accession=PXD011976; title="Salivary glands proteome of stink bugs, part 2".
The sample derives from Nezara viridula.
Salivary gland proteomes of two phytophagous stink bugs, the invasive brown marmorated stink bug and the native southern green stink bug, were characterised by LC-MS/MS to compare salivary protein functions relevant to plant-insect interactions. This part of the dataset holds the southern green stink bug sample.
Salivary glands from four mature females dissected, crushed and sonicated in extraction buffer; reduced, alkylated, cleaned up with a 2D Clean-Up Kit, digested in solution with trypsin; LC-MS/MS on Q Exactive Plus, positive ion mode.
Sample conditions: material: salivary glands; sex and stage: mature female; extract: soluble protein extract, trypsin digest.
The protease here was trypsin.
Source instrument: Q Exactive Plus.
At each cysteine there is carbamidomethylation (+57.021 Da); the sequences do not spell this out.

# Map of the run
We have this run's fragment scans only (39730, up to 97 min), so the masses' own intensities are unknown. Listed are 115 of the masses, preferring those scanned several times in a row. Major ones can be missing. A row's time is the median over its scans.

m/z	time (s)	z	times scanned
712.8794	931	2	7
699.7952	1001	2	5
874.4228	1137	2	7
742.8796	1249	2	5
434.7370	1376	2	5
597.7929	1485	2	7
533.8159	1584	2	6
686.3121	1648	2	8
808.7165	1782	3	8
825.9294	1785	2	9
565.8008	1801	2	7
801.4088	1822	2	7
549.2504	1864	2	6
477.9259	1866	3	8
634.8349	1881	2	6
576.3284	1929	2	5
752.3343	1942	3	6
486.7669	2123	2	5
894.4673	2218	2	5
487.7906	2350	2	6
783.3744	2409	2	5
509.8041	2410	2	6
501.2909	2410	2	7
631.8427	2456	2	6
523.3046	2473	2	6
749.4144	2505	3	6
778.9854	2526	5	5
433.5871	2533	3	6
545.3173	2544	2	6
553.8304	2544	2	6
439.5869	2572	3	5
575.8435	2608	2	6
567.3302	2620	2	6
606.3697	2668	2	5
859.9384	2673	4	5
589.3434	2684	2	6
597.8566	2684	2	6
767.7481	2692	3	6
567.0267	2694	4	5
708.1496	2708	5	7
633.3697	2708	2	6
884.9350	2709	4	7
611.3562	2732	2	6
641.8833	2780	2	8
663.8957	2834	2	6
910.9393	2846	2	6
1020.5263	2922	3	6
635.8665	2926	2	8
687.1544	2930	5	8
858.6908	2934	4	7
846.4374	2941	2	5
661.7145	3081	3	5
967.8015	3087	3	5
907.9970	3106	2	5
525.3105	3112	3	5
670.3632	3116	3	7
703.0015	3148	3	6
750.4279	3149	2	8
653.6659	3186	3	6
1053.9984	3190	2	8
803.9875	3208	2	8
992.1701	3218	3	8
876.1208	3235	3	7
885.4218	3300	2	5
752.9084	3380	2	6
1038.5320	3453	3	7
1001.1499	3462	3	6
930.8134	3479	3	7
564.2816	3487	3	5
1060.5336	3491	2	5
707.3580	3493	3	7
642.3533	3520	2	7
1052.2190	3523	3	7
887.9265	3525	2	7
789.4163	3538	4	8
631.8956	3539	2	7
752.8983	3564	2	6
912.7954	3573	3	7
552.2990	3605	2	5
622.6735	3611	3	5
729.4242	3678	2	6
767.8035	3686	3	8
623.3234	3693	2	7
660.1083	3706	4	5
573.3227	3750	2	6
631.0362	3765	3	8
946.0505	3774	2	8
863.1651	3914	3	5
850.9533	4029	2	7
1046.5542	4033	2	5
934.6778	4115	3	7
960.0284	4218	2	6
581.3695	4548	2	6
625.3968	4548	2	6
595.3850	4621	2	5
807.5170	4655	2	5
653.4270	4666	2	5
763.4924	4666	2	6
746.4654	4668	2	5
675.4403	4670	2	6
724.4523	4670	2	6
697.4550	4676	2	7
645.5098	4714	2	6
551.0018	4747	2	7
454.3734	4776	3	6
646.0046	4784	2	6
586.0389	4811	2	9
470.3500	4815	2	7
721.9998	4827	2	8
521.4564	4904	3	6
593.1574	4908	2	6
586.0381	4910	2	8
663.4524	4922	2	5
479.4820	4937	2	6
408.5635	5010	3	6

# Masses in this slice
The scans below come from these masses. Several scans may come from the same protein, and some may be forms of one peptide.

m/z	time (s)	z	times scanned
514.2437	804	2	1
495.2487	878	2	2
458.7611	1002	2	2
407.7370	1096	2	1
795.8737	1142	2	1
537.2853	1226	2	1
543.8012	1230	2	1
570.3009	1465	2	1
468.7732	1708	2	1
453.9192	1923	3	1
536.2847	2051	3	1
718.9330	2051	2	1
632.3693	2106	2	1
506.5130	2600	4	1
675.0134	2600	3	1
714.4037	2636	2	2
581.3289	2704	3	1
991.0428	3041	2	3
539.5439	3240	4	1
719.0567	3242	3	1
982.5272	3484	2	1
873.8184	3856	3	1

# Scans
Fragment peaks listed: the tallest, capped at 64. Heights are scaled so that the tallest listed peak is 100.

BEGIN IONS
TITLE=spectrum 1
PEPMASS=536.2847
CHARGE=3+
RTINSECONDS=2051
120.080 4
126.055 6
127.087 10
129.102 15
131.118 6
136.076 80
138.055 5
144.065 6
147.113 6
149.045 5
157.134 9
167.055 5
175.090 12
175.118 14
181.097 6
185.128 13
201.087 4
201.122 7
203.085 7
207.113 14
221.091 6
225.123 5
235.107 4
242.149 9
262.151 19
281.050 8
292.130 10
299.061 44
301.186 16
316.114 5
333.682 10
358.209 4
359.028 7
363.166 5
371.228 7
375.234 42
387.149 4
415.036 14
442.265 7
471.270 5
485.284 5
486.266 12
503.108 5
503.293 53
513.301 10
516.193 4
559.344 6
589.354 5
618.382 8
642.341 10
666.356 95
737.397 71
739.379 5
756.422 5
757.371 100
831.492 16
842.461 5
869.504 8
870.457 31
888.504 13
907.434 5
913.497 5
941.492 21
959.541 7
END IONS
Ion assignments: 175.118 [y(1) +R], 262.151 [y(2) +S], 375.234 [y(3) +L], 503.293 [y(4) +Q], 666.356 [y(5) +Y], 333.682 [y(5)^2], 737.397 [y(6) +A], 371.228 [b(3) +KIE], 442.265 [b(4) +A], 513.301 [b(5) +A], 642.341 [b(6) +E], 757.371 [b(7) +D], 870.457 [b(8) +I], 941.492 [b(9) +A], 358.209 [y(3)-NH3], 485.284 [y(4)-H2O], 486.266 [y(4)-NH3], 842.461 [a(8)], 913.497 [a(9)], 157.134 [internal IA-CO], 185.128 [internal IA], 201.087 [internal EA], 201.122 [internal LS], 207.113 [internal AY-CO], 235.107 [internal AY], 242.149 [internal QL], 292.130 [internal YQ], 316.114 [internal AED], 363.166 [internal AYQ], 387.149 [internal AAED], 136.076 [imm. Y]
Shortlist:
  KIEAAEDIAYQLSR (prob. 0.99)

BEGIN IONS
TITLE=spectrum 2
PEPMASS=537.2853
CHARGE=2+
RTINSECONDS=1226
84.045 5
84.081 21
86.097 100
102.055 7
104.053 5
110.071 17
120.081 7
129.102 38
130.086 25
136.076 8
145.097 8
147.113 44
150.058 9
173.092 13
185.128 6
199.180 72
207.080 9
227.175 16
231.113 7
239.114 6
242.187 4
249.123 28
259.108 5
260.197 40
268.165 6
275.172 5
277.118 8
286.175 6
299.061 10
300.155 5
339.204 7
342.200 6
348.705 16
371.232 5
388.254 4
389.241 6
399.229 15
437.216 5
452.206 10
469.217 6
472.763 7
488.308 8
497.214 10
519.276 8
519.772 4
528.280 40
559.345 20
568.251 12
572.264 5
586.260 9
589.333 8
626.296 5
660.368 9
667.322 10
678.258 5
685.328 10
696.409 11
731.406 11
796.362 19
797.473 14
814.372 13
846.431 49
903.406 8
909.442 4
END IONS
Ion assignments: 147.113 [y(1) +K], 260.197 [y(2) +L], 389.241 [y(3) +E], 488.308 [y(4) +V], 559.345 [y(5) +A], 696.409 [y(6) +H], 348.705 [y(6)^2], 399.229 [y(7)^2 +T], 472.763 [y(8)^2 +F], 277.118 [b(2) +EF], 586.260 [b(5) +THA], 685.328 [b(6) +V], 814.372 [b(7) +E], 129.102 [y(1)-H2O], 130.086 [y(1)-NH3], 242.187 [y(2)-H2O], 371.232 [y(3)-H2O], 259.108 [b(2)-H2O], 497.214 [b(4)-H2O], 568.251 [b(5)-H2O], 667.322 [b(6)-H2O], 796.362 [b(7)-H2O], 909.442 [b(8)-H2O], 102.055 [a(1)], 249.123 [a(2)], 528.280 [p-H2O^2], 239.114 [internal TH], 300.155 [internal AVE], 342.200 [internal VEL], 437.216 [internal HAVE], 84.045 [imm. E-H2O], 84.081 [imm. K-NH3], 86.097 [imm. L/I], 110.071 [imm. H], 120.081 [imm. F]
Shortlist:
  EFTHAVELK (prob. 0.99)

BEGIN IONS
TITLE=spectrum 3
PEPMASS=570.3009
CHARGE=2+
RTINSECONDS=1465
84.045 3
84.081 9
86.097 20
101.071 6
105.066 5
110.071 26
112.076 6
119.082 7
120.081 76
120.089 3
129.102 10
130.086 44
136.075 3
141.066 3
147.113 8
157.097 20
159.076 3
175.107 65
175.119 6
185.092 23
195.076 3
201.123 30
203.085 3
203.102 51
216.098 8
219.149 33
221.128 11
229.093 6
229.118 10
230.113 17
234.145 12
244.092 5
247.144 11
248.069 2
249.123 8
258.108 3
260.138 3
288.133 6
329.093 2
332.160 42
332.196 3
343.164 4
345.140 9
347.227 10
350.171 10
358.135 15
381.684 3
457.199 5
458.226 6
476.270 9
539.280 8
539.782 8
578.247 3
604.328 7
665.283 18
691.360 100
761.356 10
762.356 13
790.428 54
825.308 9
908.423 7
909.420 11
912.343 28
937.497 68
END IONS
Ion assignments: 147.113 [y(1) +K], 234.145 [y(2) +S], 347.227 [y(3) +L], 476.270 [y(4) +E], 604.328 [y(5) +Q], 691.360 [y(6) +S], 790.428 [y(7) +V], 937.497 [y(8) +F], 203.102 [b(2) +TT], 350.171 [b(3) +F], 129.102 [y(1)-H2O], 130.086 [y(1)-NH3], 185.092 [b(2)-H2O], 332.160 [b(3)-H2O], 175.107 [a(2)], 201.123 [internal LS], 216.098 [internal SQ], 219.149 [internal FV-CO], 221.128 [internal TF-CO], 230.113 [internal QE-CO], 247.144 [internal FV], 249.123 [internal TF], 258.108 [internal QE], 345.140 [internal SQE], 458.226 [internal SQEL], 84.045 [imm. E-H2O], 84.081 [imm. K-NH3], 86.097 [imm. L/I], 101.071 [imm. Q], 120.081 [imm. F]
Shortlist:
  TTFVSQELSK (prob. 0.99)

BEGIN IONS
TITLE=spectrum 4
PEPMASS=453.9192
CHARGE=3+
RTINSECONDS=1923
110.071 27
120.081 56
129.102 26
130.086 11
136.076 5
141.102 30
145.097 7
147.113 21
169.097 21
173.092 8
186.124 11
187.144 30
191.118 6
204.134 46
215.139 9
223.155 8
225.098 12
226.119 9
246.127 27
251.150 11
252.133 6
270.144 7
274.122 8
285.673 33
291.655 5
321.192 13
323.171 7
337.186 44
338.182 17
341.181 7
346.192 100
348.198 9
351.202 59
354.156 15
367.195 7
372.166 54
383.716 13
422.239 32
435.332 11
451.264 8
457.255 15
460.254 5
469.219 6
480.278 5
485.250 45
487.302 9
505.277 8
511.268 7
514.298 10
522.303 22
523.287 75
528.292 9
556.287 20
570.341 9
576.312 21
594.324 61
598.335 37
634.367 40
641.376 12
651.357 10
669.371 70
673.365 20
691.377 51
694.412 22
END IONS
Ion assignments: 147.113 [y(1) +K], 204.134 [y(2) +G], 351.202 [y(3) +F], 422.239 [y(4) +A], 523.287 [y(5) +T], 594.324 [y(6) +A], 691.377 [y(7) +P], 346.192 [y(7)^2], 372.166 [b(3) +FSH], 485.250 [b(4) +I], 598.335 [b(5) +L], 669.371 [b(6) +A], 383.716 [b(7)^2 +P], 505.277 [b(10)^2 +ATA], 129.102 [y(1)-H2O], 130.086 [y(1)-NH3], 186.124 [y(2)-H2O], 576.312 [y(6)-H2O], 673.365 [y(7)-H2O], 337.186 [y(7)-H2O^2], 354.156 [b(3)-H2O], 651.357 [b(6)-H2O], 457.255 [a(4)], 570.341 [a(5)], 641.376 [a(6)], 141.102 [internal AP-CO], 145.097 [internal AT-CO], 169.097 [internal AP], 173.092 [internal AT], 223.155 [internal HI-CO], 225.098 [internal SH], 251.150 [internal HI], 252.133 [internal PAT-H2O], 270.144 [internal PAT], 338.182 [internal SHI], 341.181 [internal APAT], 451.264 [internal SHIL], 110.071 [imm. H], 120.081 [imm. F]
Shortlist:
  FSHILAPATAFGK (prob. 0.99)

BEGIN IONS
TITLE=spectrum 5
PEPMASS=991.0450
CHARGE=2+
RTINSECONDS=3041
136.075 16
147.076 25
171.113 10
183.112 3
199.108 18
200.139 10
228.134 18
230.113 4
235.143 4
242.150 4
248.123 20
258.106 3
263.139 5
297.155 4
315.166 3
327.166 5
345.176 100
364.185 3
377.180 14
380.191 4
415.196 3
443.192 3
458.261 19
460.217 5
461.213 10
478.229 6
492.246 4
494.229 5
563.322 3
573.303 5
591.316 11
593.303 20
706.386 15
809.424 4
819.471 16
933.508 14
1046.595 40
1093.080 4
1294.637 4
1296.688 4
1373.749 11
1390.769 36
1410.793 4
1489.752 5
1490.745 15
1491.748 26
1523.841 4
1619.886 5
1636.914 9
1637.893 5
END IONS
Ion assignments: 147.076 [y(1) +Q], 248.123 [y(2) +T], 345.176 [y(3) +P], 458.261 [y(4) +L], 1390.769 [y(13)], 228.134 [b(2) +QV], 315.166 [b(3) +S], 478.229 [b(4) +Y], 591.316 [b(5) +L], 1296.688 [b(12)], 1636.914 [b(15) +LNL], 230.113 [y(2)-H2O], 327.166 [y(3)-H2O], 1373.749 [y(13)-NH3], 297.155 [b(3)-H2O], 460.217 [b(4)-H2O], 573.303 [b(5)-H2O], 1619.886 [b(15)-NH3], 200.139 [a(2)], 563.322 [a(5)], 171.113 [internal PT-CO], 199.108 [internal PT], 364.185 [internal SYL], 380.191 [internal PPGQ], 593.303 [internal PPGQNV], 136.075 [imm. Y]
Shortlist:
  QVSYLPPGQNVLLNLPTQ (prob. 0.95)

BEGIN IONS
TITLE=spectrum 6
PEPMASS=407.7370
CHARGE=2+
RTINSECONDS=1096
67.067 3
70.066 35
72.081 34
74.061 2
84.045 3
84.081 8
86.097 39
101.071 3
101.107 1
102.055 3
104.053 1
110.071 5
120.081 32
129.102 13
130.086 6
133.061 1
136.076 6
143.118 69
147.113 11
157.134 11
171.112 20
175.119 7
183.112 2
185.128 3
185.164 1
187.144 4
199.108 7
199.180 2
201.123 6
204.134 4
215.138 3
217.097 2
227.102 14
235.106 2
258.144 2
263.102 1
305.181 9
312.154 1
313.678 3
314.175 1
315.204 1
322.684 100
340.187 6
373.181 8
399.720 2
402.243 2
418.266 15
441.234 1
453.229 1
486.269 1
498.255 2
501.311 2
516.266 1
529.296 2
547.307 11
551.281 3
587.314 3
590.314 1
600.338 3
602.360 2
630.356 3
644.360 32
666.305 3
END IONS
Ion assignments: 147.113 [y(1) +K], 204.134 [y(2) +G], 305.181 [y(3) +T], 418.266 [y(4) +L], 547.307 [y(5) +E], 644.360 [y(6) +P], 322.684 [y(6)^2], 171.112 [b(2) +AV], 129.102 [y(1)-H2O], 130.086 [y(1)-NH3], 201.123 [y(4)-NH3^2], 529.296 [y(5)-H2O], 313.678 [y(6)-H2O^2], 143.118 [a(2)], 187.144 [internal LT-CO], 199.108 [internal PE-CO], 215.138 [internal LT], 227.102 [internal PE], 340.187 [internal PEL], 441.234 [internal PELT], 498.255 [internal PELTG], 70.066 [imm. P], 72.081 [imm. V], 74.061 [imm. T], 84.045 [imm. E-H2O], 84.081 [imm. K-NH3], 86.097 [imm. L/I], 101.107 [imm. K], 102.055 [imm. E]
Shortlist:
  AVPELTGK (prob. 0.99)

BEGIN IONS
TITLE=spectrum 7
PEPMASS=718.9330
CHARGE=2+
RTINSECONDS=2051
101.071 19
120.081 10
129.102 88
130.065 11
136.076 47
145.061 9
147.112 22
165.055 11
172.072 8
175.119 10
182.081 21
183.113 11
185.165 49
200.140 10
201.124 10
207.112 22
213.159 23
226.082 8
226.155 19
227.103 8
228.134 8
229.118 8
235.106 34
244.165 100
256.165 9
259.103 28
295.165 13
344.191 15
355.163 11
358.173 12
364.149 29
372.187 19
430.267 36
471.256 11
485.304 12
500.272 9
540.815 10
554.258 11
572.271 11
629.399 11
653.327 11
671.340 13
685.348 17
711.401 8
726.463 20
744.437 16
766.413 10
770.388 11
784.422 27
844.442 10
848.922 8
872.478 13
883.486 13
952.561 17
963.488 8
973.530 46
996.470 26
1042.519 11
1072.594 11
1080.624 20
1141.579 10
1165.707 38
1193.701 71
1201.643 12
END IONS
Ion assignments: 147.112 [y(1) +K], 244.165 [y(2) +P], 485.304 [y(4) +QL], 711.401 [y(6) +PE], 726.463 [b(6)], 952.561 [b(8) +PE], 1080.624 [b(9) +Q], 540.815 [b(9)^2], 1193.701 [b(10) +L], 129.102 [y(1)-H2O], 226.155 [y(2)-H2O], 1165.707 [a(10)], 355.163 [internal PEQ], 101.071 [imm. Q], 120.081 [imm. F]
Shortlist:
  ILFRPVPEQLPK (prob. 0.90)

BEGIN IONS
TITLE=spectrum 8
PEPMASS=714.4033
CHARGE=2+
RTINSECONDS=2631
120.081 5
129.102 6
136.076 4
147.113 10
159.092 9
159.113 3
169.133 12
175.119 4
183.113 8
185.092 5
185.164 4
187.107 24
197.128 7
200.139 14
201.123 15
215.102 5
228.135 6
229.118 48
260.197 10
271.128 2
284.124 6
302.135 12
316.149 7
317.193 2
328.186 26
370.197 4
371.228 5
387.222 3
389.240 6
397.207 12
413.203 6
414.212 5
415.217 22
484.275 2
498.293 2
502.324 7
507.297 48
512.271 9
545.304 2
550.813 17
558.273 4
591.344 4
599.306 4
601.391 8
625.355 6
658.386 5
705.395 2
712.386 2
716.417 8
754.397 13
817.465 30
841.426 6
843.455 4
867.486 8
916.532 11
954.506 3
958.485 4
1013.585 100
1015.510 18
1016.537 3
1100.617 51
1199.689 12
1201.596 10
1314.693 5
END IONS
Ion assignments: 147.113 [y(1) +K], 260.197 [y(2) +I], 389.240 [y(3) +E], 502.324 [y(4) +I], 601.391 [y(5) +V], 716.417 [y(6) +D], 817.465 [y(7) +T], 916.532 [y(8) +V], 1013.585 [y(9) +P], 507.297 [y(9)^2], 1100.617 [y(10) +S], 550.813 [y(10)^2], 1199.689 [y(11) +V], 229.118 [b(2) +LD], 328.186 [b(3) +V], 415.217 [b(4) +S], 512.271 [b(5) +P], 712.386 [b(7) +VT], 129.102 [y(1)-H2O], 371.228 [y(3)-H2O], 498.293 [y(9)-H2O^2], 591.344 [y(11)-H2O^2], 397.207 [b(4)-H2O], 201.123 [a(2)], 387.222 [a(4)], 484.275 [a(5)], 705.395 [p-H2O^2], 159.113 [internal VS-CO], 169.133 [internal PV-CO], 185.092 [internal SP], 187.107 [internal VS], 197.128 [internal PV], 215.102 [internal DV], 284.124 [internal DVS-H2O], 302.135 [internal DVS], 316.149 [internal VTD], 413.203 [internal PVTD], 625.355 [internal PVTDVI]
Shortlist:
  LDVSPVTDVIEIK (prob. 0.99)

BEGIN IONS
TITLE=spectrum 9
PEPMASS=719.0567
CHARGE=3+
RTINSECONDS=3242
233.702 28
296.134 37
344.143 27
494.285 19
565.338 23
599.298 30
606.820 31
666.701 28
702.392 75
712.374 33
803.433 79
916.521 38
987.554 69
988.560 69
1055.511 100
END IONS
Ion assignments: 565.338 [y(5)], 702.392 [y(6) +H], 803.433 [y(7) +T], 916.521 [y(8) +L], 987.554 [y(9) +A], 494.285 [y(9)^2], 296.134 [b(3) +ASH], 599.298 [b(6) +FGV], 712.374 [b(7) +I], 1055.511 [b(10) +LDD], 344.143 [internal LDD], 988.560 [y(9) M+1]
Shortlist:
  ASHFGVILDDIALTHLTFGK (prob. 0.90)

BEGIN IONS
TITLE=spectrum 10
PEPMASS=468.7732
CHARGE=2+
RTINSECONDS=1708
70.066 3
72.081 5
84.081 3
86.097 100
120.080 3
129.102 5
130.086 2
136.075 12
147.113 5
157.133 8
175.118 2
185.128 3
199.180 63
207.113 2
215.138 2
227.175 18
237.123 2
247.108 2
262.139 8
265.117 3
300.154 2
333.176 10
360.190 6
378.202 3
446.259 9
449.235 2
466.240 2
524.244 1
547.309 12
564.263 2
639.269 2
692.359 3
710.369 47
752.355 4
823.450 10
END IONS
Ion assignments: 147.113 [y(1) +K], 262.139 [y(2) +D], 333.176 [y(3) +A], 446.259 [y(4) +L], 547.309 [y(5) +T], 710.369 [y(6) +Y], 823.450 [y(7) +L], 227.175 [b(2) +LL], 129.102 [y(1)-H2O], 130.086 [y(1)-NH3], 692.359 [y(6)-H2O], 199.180 [a(2)], 157.133 [internal LA-CO], 185.128 [internal LA], 215.138 [internal TL], 237.123 [internal YT-CO], 247.108 [internal YT-H2O], 265.117 [internal YT], 300.154 [internal LAD], 360.190 [internal LYT-H2O], 378.202 [internal LYT], 449.235 [internal YTLA], 84.081 [imm. K-NH3], 86.097 [imm. L/I], 136.075 [imm. Y]
Shortlist:
  LLYTLADK (prob. 0.99)

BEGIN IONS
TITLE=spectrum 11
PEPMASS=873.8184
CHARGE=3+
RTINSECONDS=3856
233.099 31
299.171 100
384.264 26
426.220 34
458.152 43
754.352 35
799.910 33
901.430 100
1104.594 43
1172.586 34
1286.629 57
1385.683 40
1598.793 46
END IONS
Ion assignments: 426.220 [y(4)], 754.352 [y(7) +NVD], 901.430 [y(8) +F], 1172.586 [y(11) +SAL], 1286.629 [y(12) +N], 1385.683 [y(13) +V], 1598.793 [y(16) +GGV], 799.910 [y(16)^2], 1104.594 [y(23)^2], 299.171 [b(3) +IGQ]
Shortlist:
  IGQIGLGVALVGGVVNSALFNVDGGHR (prob. 0.90)

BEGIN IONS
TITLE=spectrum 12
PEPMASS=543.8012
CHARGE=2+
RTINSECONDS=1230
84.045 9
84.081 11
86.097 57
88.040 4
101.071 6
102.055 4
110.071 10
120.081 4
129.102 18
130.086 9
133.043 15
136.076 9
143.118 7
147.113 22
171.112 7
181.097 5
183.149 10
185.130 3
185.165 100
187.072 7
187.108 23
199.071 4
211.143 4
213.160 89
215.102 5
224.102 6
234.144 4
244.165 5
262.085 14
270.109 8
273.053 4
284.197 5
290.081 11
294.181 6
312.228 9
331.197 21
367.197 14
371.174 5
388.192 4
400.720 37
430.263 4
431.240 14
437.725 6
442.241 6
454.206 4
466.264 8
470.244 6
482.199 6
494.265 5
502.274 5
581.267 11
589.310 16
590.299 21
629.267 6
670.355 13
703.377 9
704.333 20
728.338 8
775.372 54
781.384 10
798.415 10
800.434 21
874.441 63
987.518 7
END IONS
Ion assignments: 147.113 [y(1) +K], 294.181 [y(2) +F], 431.240 [y(3) +H], 502.274 [y(4) +A], 589.310 [y(5) +S], 704.333 [y(6) +D], 775.372 [y(7) +A], 388.192 [y(7)^2], 874.441 [y(8) +V], 437.725 [y(8)^2], 987.518 [y(9) +L], 494.265 [y(9)^2], 213.160 [b(2) +VL], 312.228 [b(3) +V], 129.102 [y(1)-H2O], 130.086 [y(1)-NH3], 185.165 [a(2)], 143.118 [internal VA-CO], 171.112 [internal VA], 187.072 [internal AD], 284.197 [internal LVA], 84.081 [imm. K-NH3], 86.097 [imm. L/I], 88.040 [imm. D], 110.071 [imm. H], 120.081 [imm. F]
Shortlist:
  VLVADSAHFK (prob. 0.99)

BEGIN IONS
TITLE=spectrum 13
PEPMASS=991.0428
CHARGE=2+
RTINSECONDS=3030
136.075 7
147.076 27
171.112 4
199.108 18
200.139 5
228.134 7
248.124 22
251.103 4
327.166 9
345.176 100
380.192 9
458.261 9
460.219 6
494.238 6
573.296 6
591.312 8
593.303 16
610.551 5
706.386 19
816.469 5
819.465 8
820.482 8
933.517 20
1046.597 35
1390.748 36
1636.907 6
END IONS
The same precursor as scan 5 and at about the same time. Shared peaks include that scan's b(2), b(5), b(15), y(1), y(2), y(3) and y(4).
Ion assignments: 147.076 [y(1) +Q], 248.124 [y(2) +T], 345.176 [y(3) +P], 458.261 [y(4) +L], 228.134 [b(2) +QV], 591.312 [b(5) +SYL], 1636.907 [b(15)], 327.166 [y(3)-H2O], 460.219 [b(4)-H2O], 200.139 [a(2)], 171.112 [internal PT-CO], 199.108 [internal PT], 251.103 [internal SY], 380.192 [internal PPGQ], 494.238 [internal PPGQN], 593.303 [internal PPGQNV], 136.075 [imm. Y]
Shortlist:
  QVSYLPPGQNVLLNLPTQ (prob. 0.90)

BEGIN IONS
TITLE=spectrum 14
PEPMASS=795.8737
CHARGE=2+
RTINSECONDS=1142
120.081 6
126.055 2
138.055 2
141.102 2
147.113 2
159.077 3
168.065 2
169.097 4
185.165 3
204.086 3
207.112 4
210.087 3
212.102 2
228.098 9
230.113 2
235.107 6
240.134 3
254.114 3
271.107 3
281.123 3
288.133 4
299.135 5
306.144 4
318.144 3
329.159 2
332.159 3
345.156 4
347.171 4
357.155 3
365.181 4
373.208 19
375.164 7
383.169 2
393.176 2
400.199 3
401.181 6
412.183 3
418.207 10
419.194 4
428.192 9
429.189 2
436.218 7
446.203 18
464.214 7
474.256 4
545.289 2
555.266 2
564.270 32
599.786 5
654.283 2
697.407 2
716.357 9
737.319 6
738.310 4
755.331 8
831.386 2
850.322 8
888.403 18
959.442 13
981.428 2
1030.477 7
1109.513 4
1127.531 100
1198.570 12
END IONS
Ion assignments: 147.113 [y(1) +K], 373.208 [y(3) +PE], 474.256 [y(4) +T], 545.289 [y(5) +A], 716.357 [y(7) +GN], 831.386 [y(8) +D], 888.403 [y(9) +G], 959.442 [y(10) +A], 1030.477 [y(11) +A], 1127.531 [y(12) +P], 564.270 [y(12)^2], 1198.570 [y(13) +A], 599.786 [y(13)^2], 159.077 [b(2) +GT], 393.176 [b(4) +SF], 464.214 [b(5) +A], 1109.513 [y(12)-H2O], 555.266 [y(12)-H2O^2], 228.098 [b(3)-H2O], 375.164 [b(4)-H2O], 446.203 [b(5)-H2O], 365.181 [a(4)], 436.218 [a(5)], 141.102 [internal AP-CO], 169.097 [internal AP], 207.112 [internal SF-CO], 235.107 [internal SF], 240.134 [internal APA], 288.133 [internal SFA-H2O], 306.144 [internal SFA], 412.183 [internal PAAGD], 120.081 [imm. F]
Shortlist:
  GTSFAPAAGDGNATPEK (prob. 0.99)

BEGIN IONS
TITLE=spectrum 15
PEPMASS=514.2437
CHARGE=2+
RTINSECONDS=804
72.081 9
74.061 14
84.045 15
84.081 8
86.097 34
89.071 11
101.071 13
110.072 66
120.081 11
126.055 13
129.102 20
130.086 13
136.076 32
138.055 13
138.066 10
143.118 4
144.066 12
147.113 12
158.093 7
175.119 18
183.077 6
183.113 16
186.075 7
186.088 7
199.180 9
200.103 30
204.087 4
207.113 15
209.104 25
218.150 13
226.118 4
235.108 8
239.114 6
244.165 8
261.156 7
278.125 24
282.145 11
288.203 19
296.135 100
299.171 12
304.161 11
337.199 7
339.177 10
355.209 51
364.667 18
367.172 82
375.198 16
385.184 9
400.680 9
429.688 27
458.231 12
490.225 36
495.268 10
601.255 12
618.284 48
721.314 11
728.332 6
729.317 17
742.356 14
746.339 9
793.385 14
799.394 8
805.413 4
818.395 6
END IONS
Ion assignments: 175.119 [y(1) +R], 304.161 [y(2) +E], 375.198 [y(3) +A], 490.225 [y(4) +D], 618.284 [y(5) +Q], 746.339 [y(6) +Q], 282.145 [b(3) +(-17.03)-QVA], 158.093 [y(1)-NH3], 601.255 [y(5)-NH3], 728.332 [y(6)-H2O], 729.317 [y(6)-NH3], 364.667 [y(6)-H2O^2], 400.680 [y(7)-NH3^2], 84.045 [a(1)], 183.113 [a(2)], 299.171 [internal VAQ], 72.081 [imm. V], 101.071 [imm. Q]
Shortlist:
  (-17.03)-QVAQQDAER (prob. 0.99)

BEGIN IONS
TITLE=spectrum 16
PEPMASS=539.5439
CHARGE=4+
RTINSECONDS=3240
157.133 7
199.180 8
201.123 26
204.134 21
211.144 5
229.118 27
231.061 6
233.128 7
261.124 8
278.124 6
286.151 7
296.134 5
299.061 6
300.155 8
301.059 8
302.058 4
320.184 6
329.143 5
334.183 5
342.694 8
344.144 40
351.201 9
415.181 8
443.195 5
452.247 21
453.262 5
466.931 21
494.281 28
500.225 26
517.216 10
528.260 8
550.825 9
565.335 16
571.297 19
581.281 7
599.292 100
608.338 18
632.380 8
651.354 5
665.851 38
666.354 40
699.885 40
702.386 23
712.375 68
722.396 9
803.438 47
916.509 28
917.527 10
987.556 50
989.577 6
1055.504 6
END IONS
Same neutral mass as scan 9, in a different charge state and at about the same time. The peaks in common include scan 9's b(7), b(10), y(5), y(6), y(7), y(8), y(9) and y(9)^2.
Ion assignments: 204.134 [y(2) +GK], 351.201 [y(3) +F], 452.247 [y(4) +T], 565.335 [y(5) +L], 702.386 [y(6) +H], 803.438 [y(7) +T], 916.509 [y(8) +L], 987.556 [y(9) +A], 494.281 [y(9)^2], 550.825 [y(10)^2 +I], 608.338 [y(11)^2 +D], 665.851 [y(12)^2 +D], 722.396 [y(13)^2 +L], 666.354 [y(18)^3], 296.134 [b(3) +ASH], 443.195 [b(4) +F], 500.225 [b(5) +G], 599.292 [b(6) +V], 300.155 [b(6)^2], 712.375 [b(7) +I], 1055.504 [b(10) +LDD], 528.260 [b(10)^2], 651.354 [b(18)^3], 342.694 [y(6)-H2O^2], 278.124 [b(3)-H2O], 581.281 [b(6)-H2O], 571.297 [a(6)], 201.123 [internal LD-CO], 229.118 [internal LD], 231.061 [internal DD], 344.144 [internal LDD], 415.181 [internal DDIA]
Shortlist:
  ASHFGVILDDIALTHLTFGK (prob. 0.99)

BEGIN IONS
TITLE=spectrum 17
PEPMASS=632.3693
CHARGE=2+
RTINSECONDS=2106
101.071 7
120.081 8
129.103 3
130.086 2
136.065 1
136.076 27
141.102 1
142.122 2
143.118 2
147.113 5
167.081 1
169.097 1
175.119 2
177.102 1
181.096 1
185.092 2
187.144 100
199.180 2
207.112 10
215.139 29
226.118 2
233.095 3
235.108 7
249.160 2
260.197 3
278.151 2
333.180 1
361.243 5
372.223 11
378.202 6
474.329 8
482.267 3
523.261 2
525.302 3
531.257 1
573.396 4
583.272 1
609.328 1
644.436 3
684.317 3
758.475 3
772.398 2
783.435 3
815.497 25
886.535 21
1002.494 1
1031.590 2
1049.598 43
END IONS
Ion assignments: 147.113 [y(1) +K], 260.197 [y(2) +L], 361.243 [y(3) +T], 474.329 [y(4) +L], 573.396 [y(5) +V], 644.436 [y(6) +A], 758.475 [y(7) +N], 815.497 [y(8) +G], 886.535 [y(9) +A], 1049.598 [y(10) +Y], 525.302 [y(10)^2], 215.139 [b(2) +TI], 378.202 [b(3) +Y], 129.103 [y(1)-H2O], 130.086 [y(1)-NH3], 1031.590 [y(10)-H2O], 772.398 [b(8)-H2O], 187.144 [a(2)], 207.112 [internal YA-CO], 235.108 [internal YA], 136.076 [imm. Y]
Shortlist:
  TIYAGNAVLTLK (prob. 0.99)

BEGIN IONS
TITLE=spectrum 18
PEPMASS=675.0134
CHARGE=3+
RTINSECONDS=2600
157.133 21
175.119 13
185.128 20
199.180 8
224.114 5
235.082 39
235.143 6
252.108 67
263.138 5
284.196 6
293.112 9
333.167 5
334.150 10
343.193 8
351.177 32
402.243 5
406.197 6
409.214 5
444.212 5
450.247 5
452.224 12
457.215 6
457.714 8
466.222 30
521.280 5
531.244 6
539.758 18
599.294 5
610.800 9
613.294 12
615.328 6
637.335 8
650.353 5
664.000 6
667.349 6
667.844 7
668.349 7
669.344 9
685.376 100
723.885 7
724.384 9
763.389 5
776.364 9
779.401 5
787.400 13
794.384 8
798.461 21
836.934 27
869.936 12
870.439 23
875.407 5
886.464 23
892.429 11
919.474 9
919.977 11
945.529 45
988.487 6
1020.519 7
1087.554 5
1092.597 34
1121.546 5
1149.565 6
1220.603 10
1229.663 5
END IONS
Ion assignments: 175.119 [y(1) +R], 402.243 [y(3) +VQ], 685.376 [y(5) +PW], 343.193 [y(5)^2], 798.461 [y(6) +I], 945.529 [y(7) +F], 1092.597 [y(8) +F], 1229.663 [y(9) +H], 615.328 [y(9)^2], 787.400 [y(13)^2], 836.934 [y(14)^2 +V], 886.464 [y(15)^2 +V], 252.108 [b(2) +NH], 351.177 [b(3) +V], 450.247 [b(4) +V], 794.384 [b(8)], 466.222 [b(9)^2 +H], 539.758 [b(10)^2 +F], 613.294 [b(11)^2 +F], 668.349 [y(5)-NH3], 235.082 [b(2)-NH3], 333.167 [b(3)-H2O], 334.150 [b(3)-NH3], 776.364 [b(8)-H2O], 457.215 [b(9)-H2O^2], 457.714 [b(9)-NH3^2], 531.244 [b(10)-NH3^2], 224.114 [a(2)], 669.344 [p-NH3^3]
Shortlist:
  NHVVGEGTHFFIPWVQR (prob. 0.99)

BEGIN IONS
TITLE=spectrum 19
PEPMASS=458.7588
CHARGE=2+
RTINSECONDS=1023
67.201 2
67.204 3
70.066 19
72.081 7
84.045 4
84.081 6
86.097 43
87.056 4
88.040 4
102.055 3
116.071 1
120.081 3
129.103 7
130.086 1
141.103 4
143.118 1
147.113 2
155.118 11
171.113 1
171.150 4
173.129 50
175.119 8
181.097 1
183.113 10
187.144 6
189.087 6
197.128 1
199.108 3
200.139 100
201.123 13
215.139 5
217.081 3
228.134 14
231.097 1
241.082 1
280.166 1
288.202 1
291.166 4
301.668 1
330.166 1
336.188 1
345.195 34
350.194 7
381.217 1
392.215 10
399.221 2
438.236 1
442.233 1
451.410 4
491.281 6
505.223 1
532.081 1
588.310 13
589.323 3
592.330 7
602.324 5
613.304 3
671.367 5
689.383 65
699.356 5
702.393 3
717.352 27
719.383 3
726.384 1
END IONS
Ion assignments: 147.113 [y(1) +K], 291.166 [y(3) +GS], 392.215 [y(4) +T], 491.281 [y(5) +V], 592.330 [y(6) +T], 689.383 [y(7) +P], 345.195 [y(7)^2], 228.134 [b(2) +NI], 129.103 [y(1)-H2O], 130.086 [y(1)-NH3], 671.367 [y(7)-H2O], 336.188 [y(7)-H2O^2], 87.056 [a(1)], 200.139 [a(2)], 171.113 [internal PT-CO], 173.129 [internal TV-CO], 181.097 [internal PT-H2O], 183.113 [internal TV-H2O], 199.108 [internal PT], 201.123 [internal TV], 399.221 [internal PTVT], 70.066 [imm. P], 72.081 [imm. V], 84.081 [imm. K-NH3], 86.097 [imm. L/I]
Shortlist:
  NIPTVTGSK (prob. 0.99)

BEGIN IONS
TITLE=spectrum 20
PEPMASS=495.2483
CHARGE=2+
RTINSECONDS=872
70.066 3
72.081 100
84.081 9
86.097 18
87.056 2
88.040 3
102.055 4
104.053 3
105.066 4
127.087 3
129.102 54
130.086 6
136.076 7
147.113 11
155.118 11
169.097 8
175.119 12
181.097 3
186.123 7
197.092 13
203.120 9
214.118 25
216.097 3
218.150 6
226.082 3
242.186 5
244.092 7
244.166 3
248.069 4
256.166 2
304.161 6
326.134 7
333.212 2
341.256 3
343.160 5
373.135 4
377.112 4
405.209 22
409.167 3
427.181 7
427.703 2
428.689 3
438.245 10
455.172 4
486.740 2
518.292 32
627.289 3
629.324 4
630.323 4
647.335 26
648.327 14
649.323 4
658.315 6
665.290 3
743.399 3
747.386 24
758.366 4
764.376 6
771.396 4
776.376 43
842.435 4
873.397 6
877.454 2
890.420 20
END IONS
Ion assignments: 175.119 [y(1) +R], 304.161 [y(2) +E], 405.209 [y(3) +T], 518.292 [y(4) +L], 647.335 [y(5) +E], 776.376 [y(6) +E], 890.420 [y(7) +N], 214.118 [b(2) +VN], 343.160 [b(3) +E], 629.324 [y(5)-H2O], 758.366 [y(6)-H2O], 873.397 [y(7)-NH3], 197.092 [b(2)-NH3], 326.134 [b(3)-NH3], 455.172 [b(4)-NH3], 186.123 [a(2)], 216.097 [internal NE-CO], 226.082 [internal NE-H2O], 244.092 [internal NE], 373.135 [internal NEE], 72.081 [imm. V], 86.097 [imm. L/I], 87.056 [imm. N], 102.055 [imm. E]
Shortlist:
  VNEELTER (prob. 0.99)

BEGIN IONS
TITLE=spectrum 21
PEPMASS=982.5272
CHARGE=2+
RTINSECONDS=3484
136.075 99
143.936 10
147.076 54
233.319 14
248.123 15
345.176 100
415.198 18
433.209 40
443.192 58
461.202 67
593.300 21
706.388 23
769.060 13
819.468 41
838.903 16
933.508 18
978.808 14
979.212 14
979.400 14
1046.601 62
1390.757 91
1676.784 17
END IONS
Compared with scan 13, this peptide measures about 17.03 Da lighter. Recurring here: scan 13's y(1), y(2) and y(3).
Ion assignments: 147.076 [y(1) +Q], 248.123 [y(2) +T], 345.176 [y(3) +P], 1390.757 [y(13)], 461.202 [b(4)], 443.192 [b(4)-H2O], 433.209 [a(4)], 593.300 [internal PPGQNV], 136.075 [imm. Y]
Shortlist:
  (-17.03)-QVSYLPPGQNVLLNLPTQ (prob. 0.90)

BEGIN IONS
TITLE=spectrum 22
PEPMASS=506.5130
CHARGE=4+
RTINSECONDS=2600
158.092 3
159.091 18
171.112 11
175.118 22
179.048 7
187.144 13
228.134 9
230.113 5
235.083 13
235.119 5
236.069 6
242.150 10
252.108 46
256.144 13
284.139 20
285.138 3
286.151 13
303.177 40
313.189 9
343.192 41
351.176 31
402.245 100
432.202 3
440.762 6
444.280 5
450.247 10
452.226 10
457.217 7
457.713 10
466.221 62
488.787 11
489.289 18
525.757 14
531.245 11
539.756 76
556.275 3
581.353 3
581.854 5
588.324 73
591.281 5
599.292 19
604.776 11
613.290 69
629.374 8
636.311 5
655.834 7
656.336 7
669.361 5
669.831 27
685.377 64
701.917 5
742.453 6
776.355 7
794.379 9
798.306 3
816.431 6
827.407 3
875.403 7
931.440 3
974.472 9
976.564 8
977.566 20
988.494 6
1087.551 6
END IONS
Same neutral mass as scan 18, at another charge and at about the same time. The peaks in common include that scan's b(8), b(9)^2, b(10)^2, b(11)^2, y(1), y(3), y(5) and y(5)^2.
Ion assignments: 175.118 [y(1) +R], 303.177 [y(2) +Q], 402.245 [y(3) +V], 588.324 [y(4) +W], 685.377 [y(5) +P], 343.192 [y(5)^2], 252.108 [b(2) +NH], 351.176 [b(3) +V], 450.247 [b(4) +V], 636.311 [b(6) +GE], 794.379 [b(8) +GT], 931.440 [b(9) +H], 466.221 [b(9)^2], 539.756 [b(10)^2 +F], 613.290 [b(11)^2 +F], 669.831 [b(12)^2 +I], 158.092 [y(1)-NH3], 286.151 [y(2)-NH3], 235.083 [b(2)-NH3], 457.217 [b(9)-H2O^2], 457.713 [b(9)-NH3^2], 531.245 [b(10)-NH3^2], 604.776 [b(11)-NH3^2], 228.134 [internal VQ], 256.144 [internal PW-CO], 284.139 [internal PW], 432.202 [internal HFF], 159.091 [imm. W]
Shortlist:
  NHVVGEGTHFFIPWVQR (prob. 0.99)

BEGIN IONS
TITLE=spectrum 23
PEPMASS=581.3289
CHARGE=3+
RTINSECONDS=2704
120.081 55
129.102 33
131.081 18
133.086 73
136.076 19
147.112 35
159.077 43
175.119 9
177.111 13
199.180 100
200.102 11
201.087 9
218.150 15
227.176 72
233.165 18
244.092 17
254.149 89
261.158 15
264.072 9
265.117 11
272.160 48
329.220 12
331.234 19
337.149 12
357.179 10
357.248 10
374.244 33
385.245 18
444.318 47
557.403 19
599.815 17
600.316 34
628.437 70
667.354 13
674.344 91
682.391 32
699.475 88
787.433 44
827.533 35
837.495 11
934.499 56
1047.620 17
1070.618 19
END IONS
Ion assignments: 147.112 [y(1) +K], 218.150 [y(2) +A], 331.234 [y(3) +L], 444.318 [y(4) +L], 557.403 [y(5) +I], 628.437 [y(6) +A], 699.475 [y(7) +A], 827.533 [y(8) +Q], 1070.618 [y(11) +GDA], 159.077 [b(2) +AS], 272.160 [b(3) +I], 385.245 [b(4) +I], 129.102 [y(1)-H2O], 254.149 [b(3)-H2O], 131.081 [a(2)], 357.248 [a(4)], 244.092 [internal GDA]
Shortlist:
  ASIISAEGDAQAAILLAK (prob. 0.99)

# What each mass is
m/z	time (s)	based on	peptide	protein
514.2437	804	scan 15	(-17.03)-QVAQQDAER	Prohibitin (A0A9P0H4R4)
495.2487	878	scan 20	VNEELTER	Prohibitin (A0A9P0H4R4)
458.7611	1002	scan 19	NIPTVTGSK	Prohibitin (A0A9P0H4R4)
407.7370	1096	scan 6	AVPELTGK	Electron transfer flavoprotein subunit alpha (A0A9P0E9X7)
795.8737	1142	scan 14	GTSFAPAAGDGNATPEK	Electron transfer flavoprotein subunit alpha (A0A9P0E9X7)
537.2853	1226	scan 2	EFTHAVELK	Prohibitin (A0A9P0H4R4)
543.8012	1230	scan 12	VLVADSAHFK	Electron transfer flavoprotein subunit alpha (A0A9P0E9X7)
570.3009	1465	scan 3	TTFVSQELSK	Electron transfer flavoprotein subunit alpha (A0A9P0E9X7)
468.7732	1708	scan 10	LLYTLADK	Electron transfer flavoprotein subunit alpha (A0A9P0E9X7)
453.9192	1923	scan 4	FSHILAPATAFGK	Electron transfer flavoprotein subunit alpha (A0A9P0E9X7)
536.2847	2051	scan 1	KIEAAEDIAYQLSR	Prohibitin (A0A9P0H4R4)
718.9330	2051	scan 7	ILFRPVPEQLPK	Prohibitin (A0A9P0H4R4)
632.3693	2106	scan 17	TIYAGNAVLTLK	Electron transfer flavoprotein subunit alpha (A0A9P0E9X7)
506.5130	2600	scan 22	NHVVGEGTHFFIPWVQR	Prohibitin (A0A9P0H4R4)
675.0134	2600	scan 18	NHVVGEGTHFFIPWVQR	Prohibitin (A0A9P0H4R4)
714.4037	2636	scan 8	LDVSPVTDVIEIK	Electron transfer flavoprotein subunit alpha (A0A9P0E9X7)
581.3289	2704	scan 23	ASIISAEGDAQAAILLAK	Prohibitin (A0A9P0H4R4)
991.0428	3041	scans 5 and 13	QVSYLPPGQNVLLNLPTQ	Prohibitin (A0A9P0H4R4)
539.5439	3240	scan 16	ASHFGVILDDIALTHLTFGK	Prohibitin (A0A9P0H4R4)
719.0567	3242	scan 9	ASHFGVILDDIALTHLTFGK	Prohibitin (A0A9P0H4R4)
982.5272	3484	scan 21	(-17.03)-QVSYLPPGQNVLLNLPTQ	Prohibitin (A0A9P0H4R4)
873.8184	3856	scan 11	IGQIGLGVALVGGVVNSALFNVDGGHR	Prohibitin (A0A9P0H4R4)

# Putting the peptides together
- Scans 1, 2, 5, 7, 9, 11, 13, 15, 16, 18, 19, 20, 21, 22 and 23: 11 peptides of Prohibitin (NEZAVI_LOCUS5665, A0A9P0H4R4). These scans cover residues 9-35, 47-63, 75-83, 94-105, 150-195, 209-226, 240-253 and 256-273 of its 273 residues.
- Scans 3, 4, 6, 8, 10, 12, 14 and 17: 8 peptides of Electron transfer flavoprotein subunit alpha (NEZAVI_LOCUS4184, A0A9P0E9X7). These scans cover residues 78-87, 107-119, 129-141, 149-160, 172-188, 199-208, 235-242 and 324-331 of its 332 residues.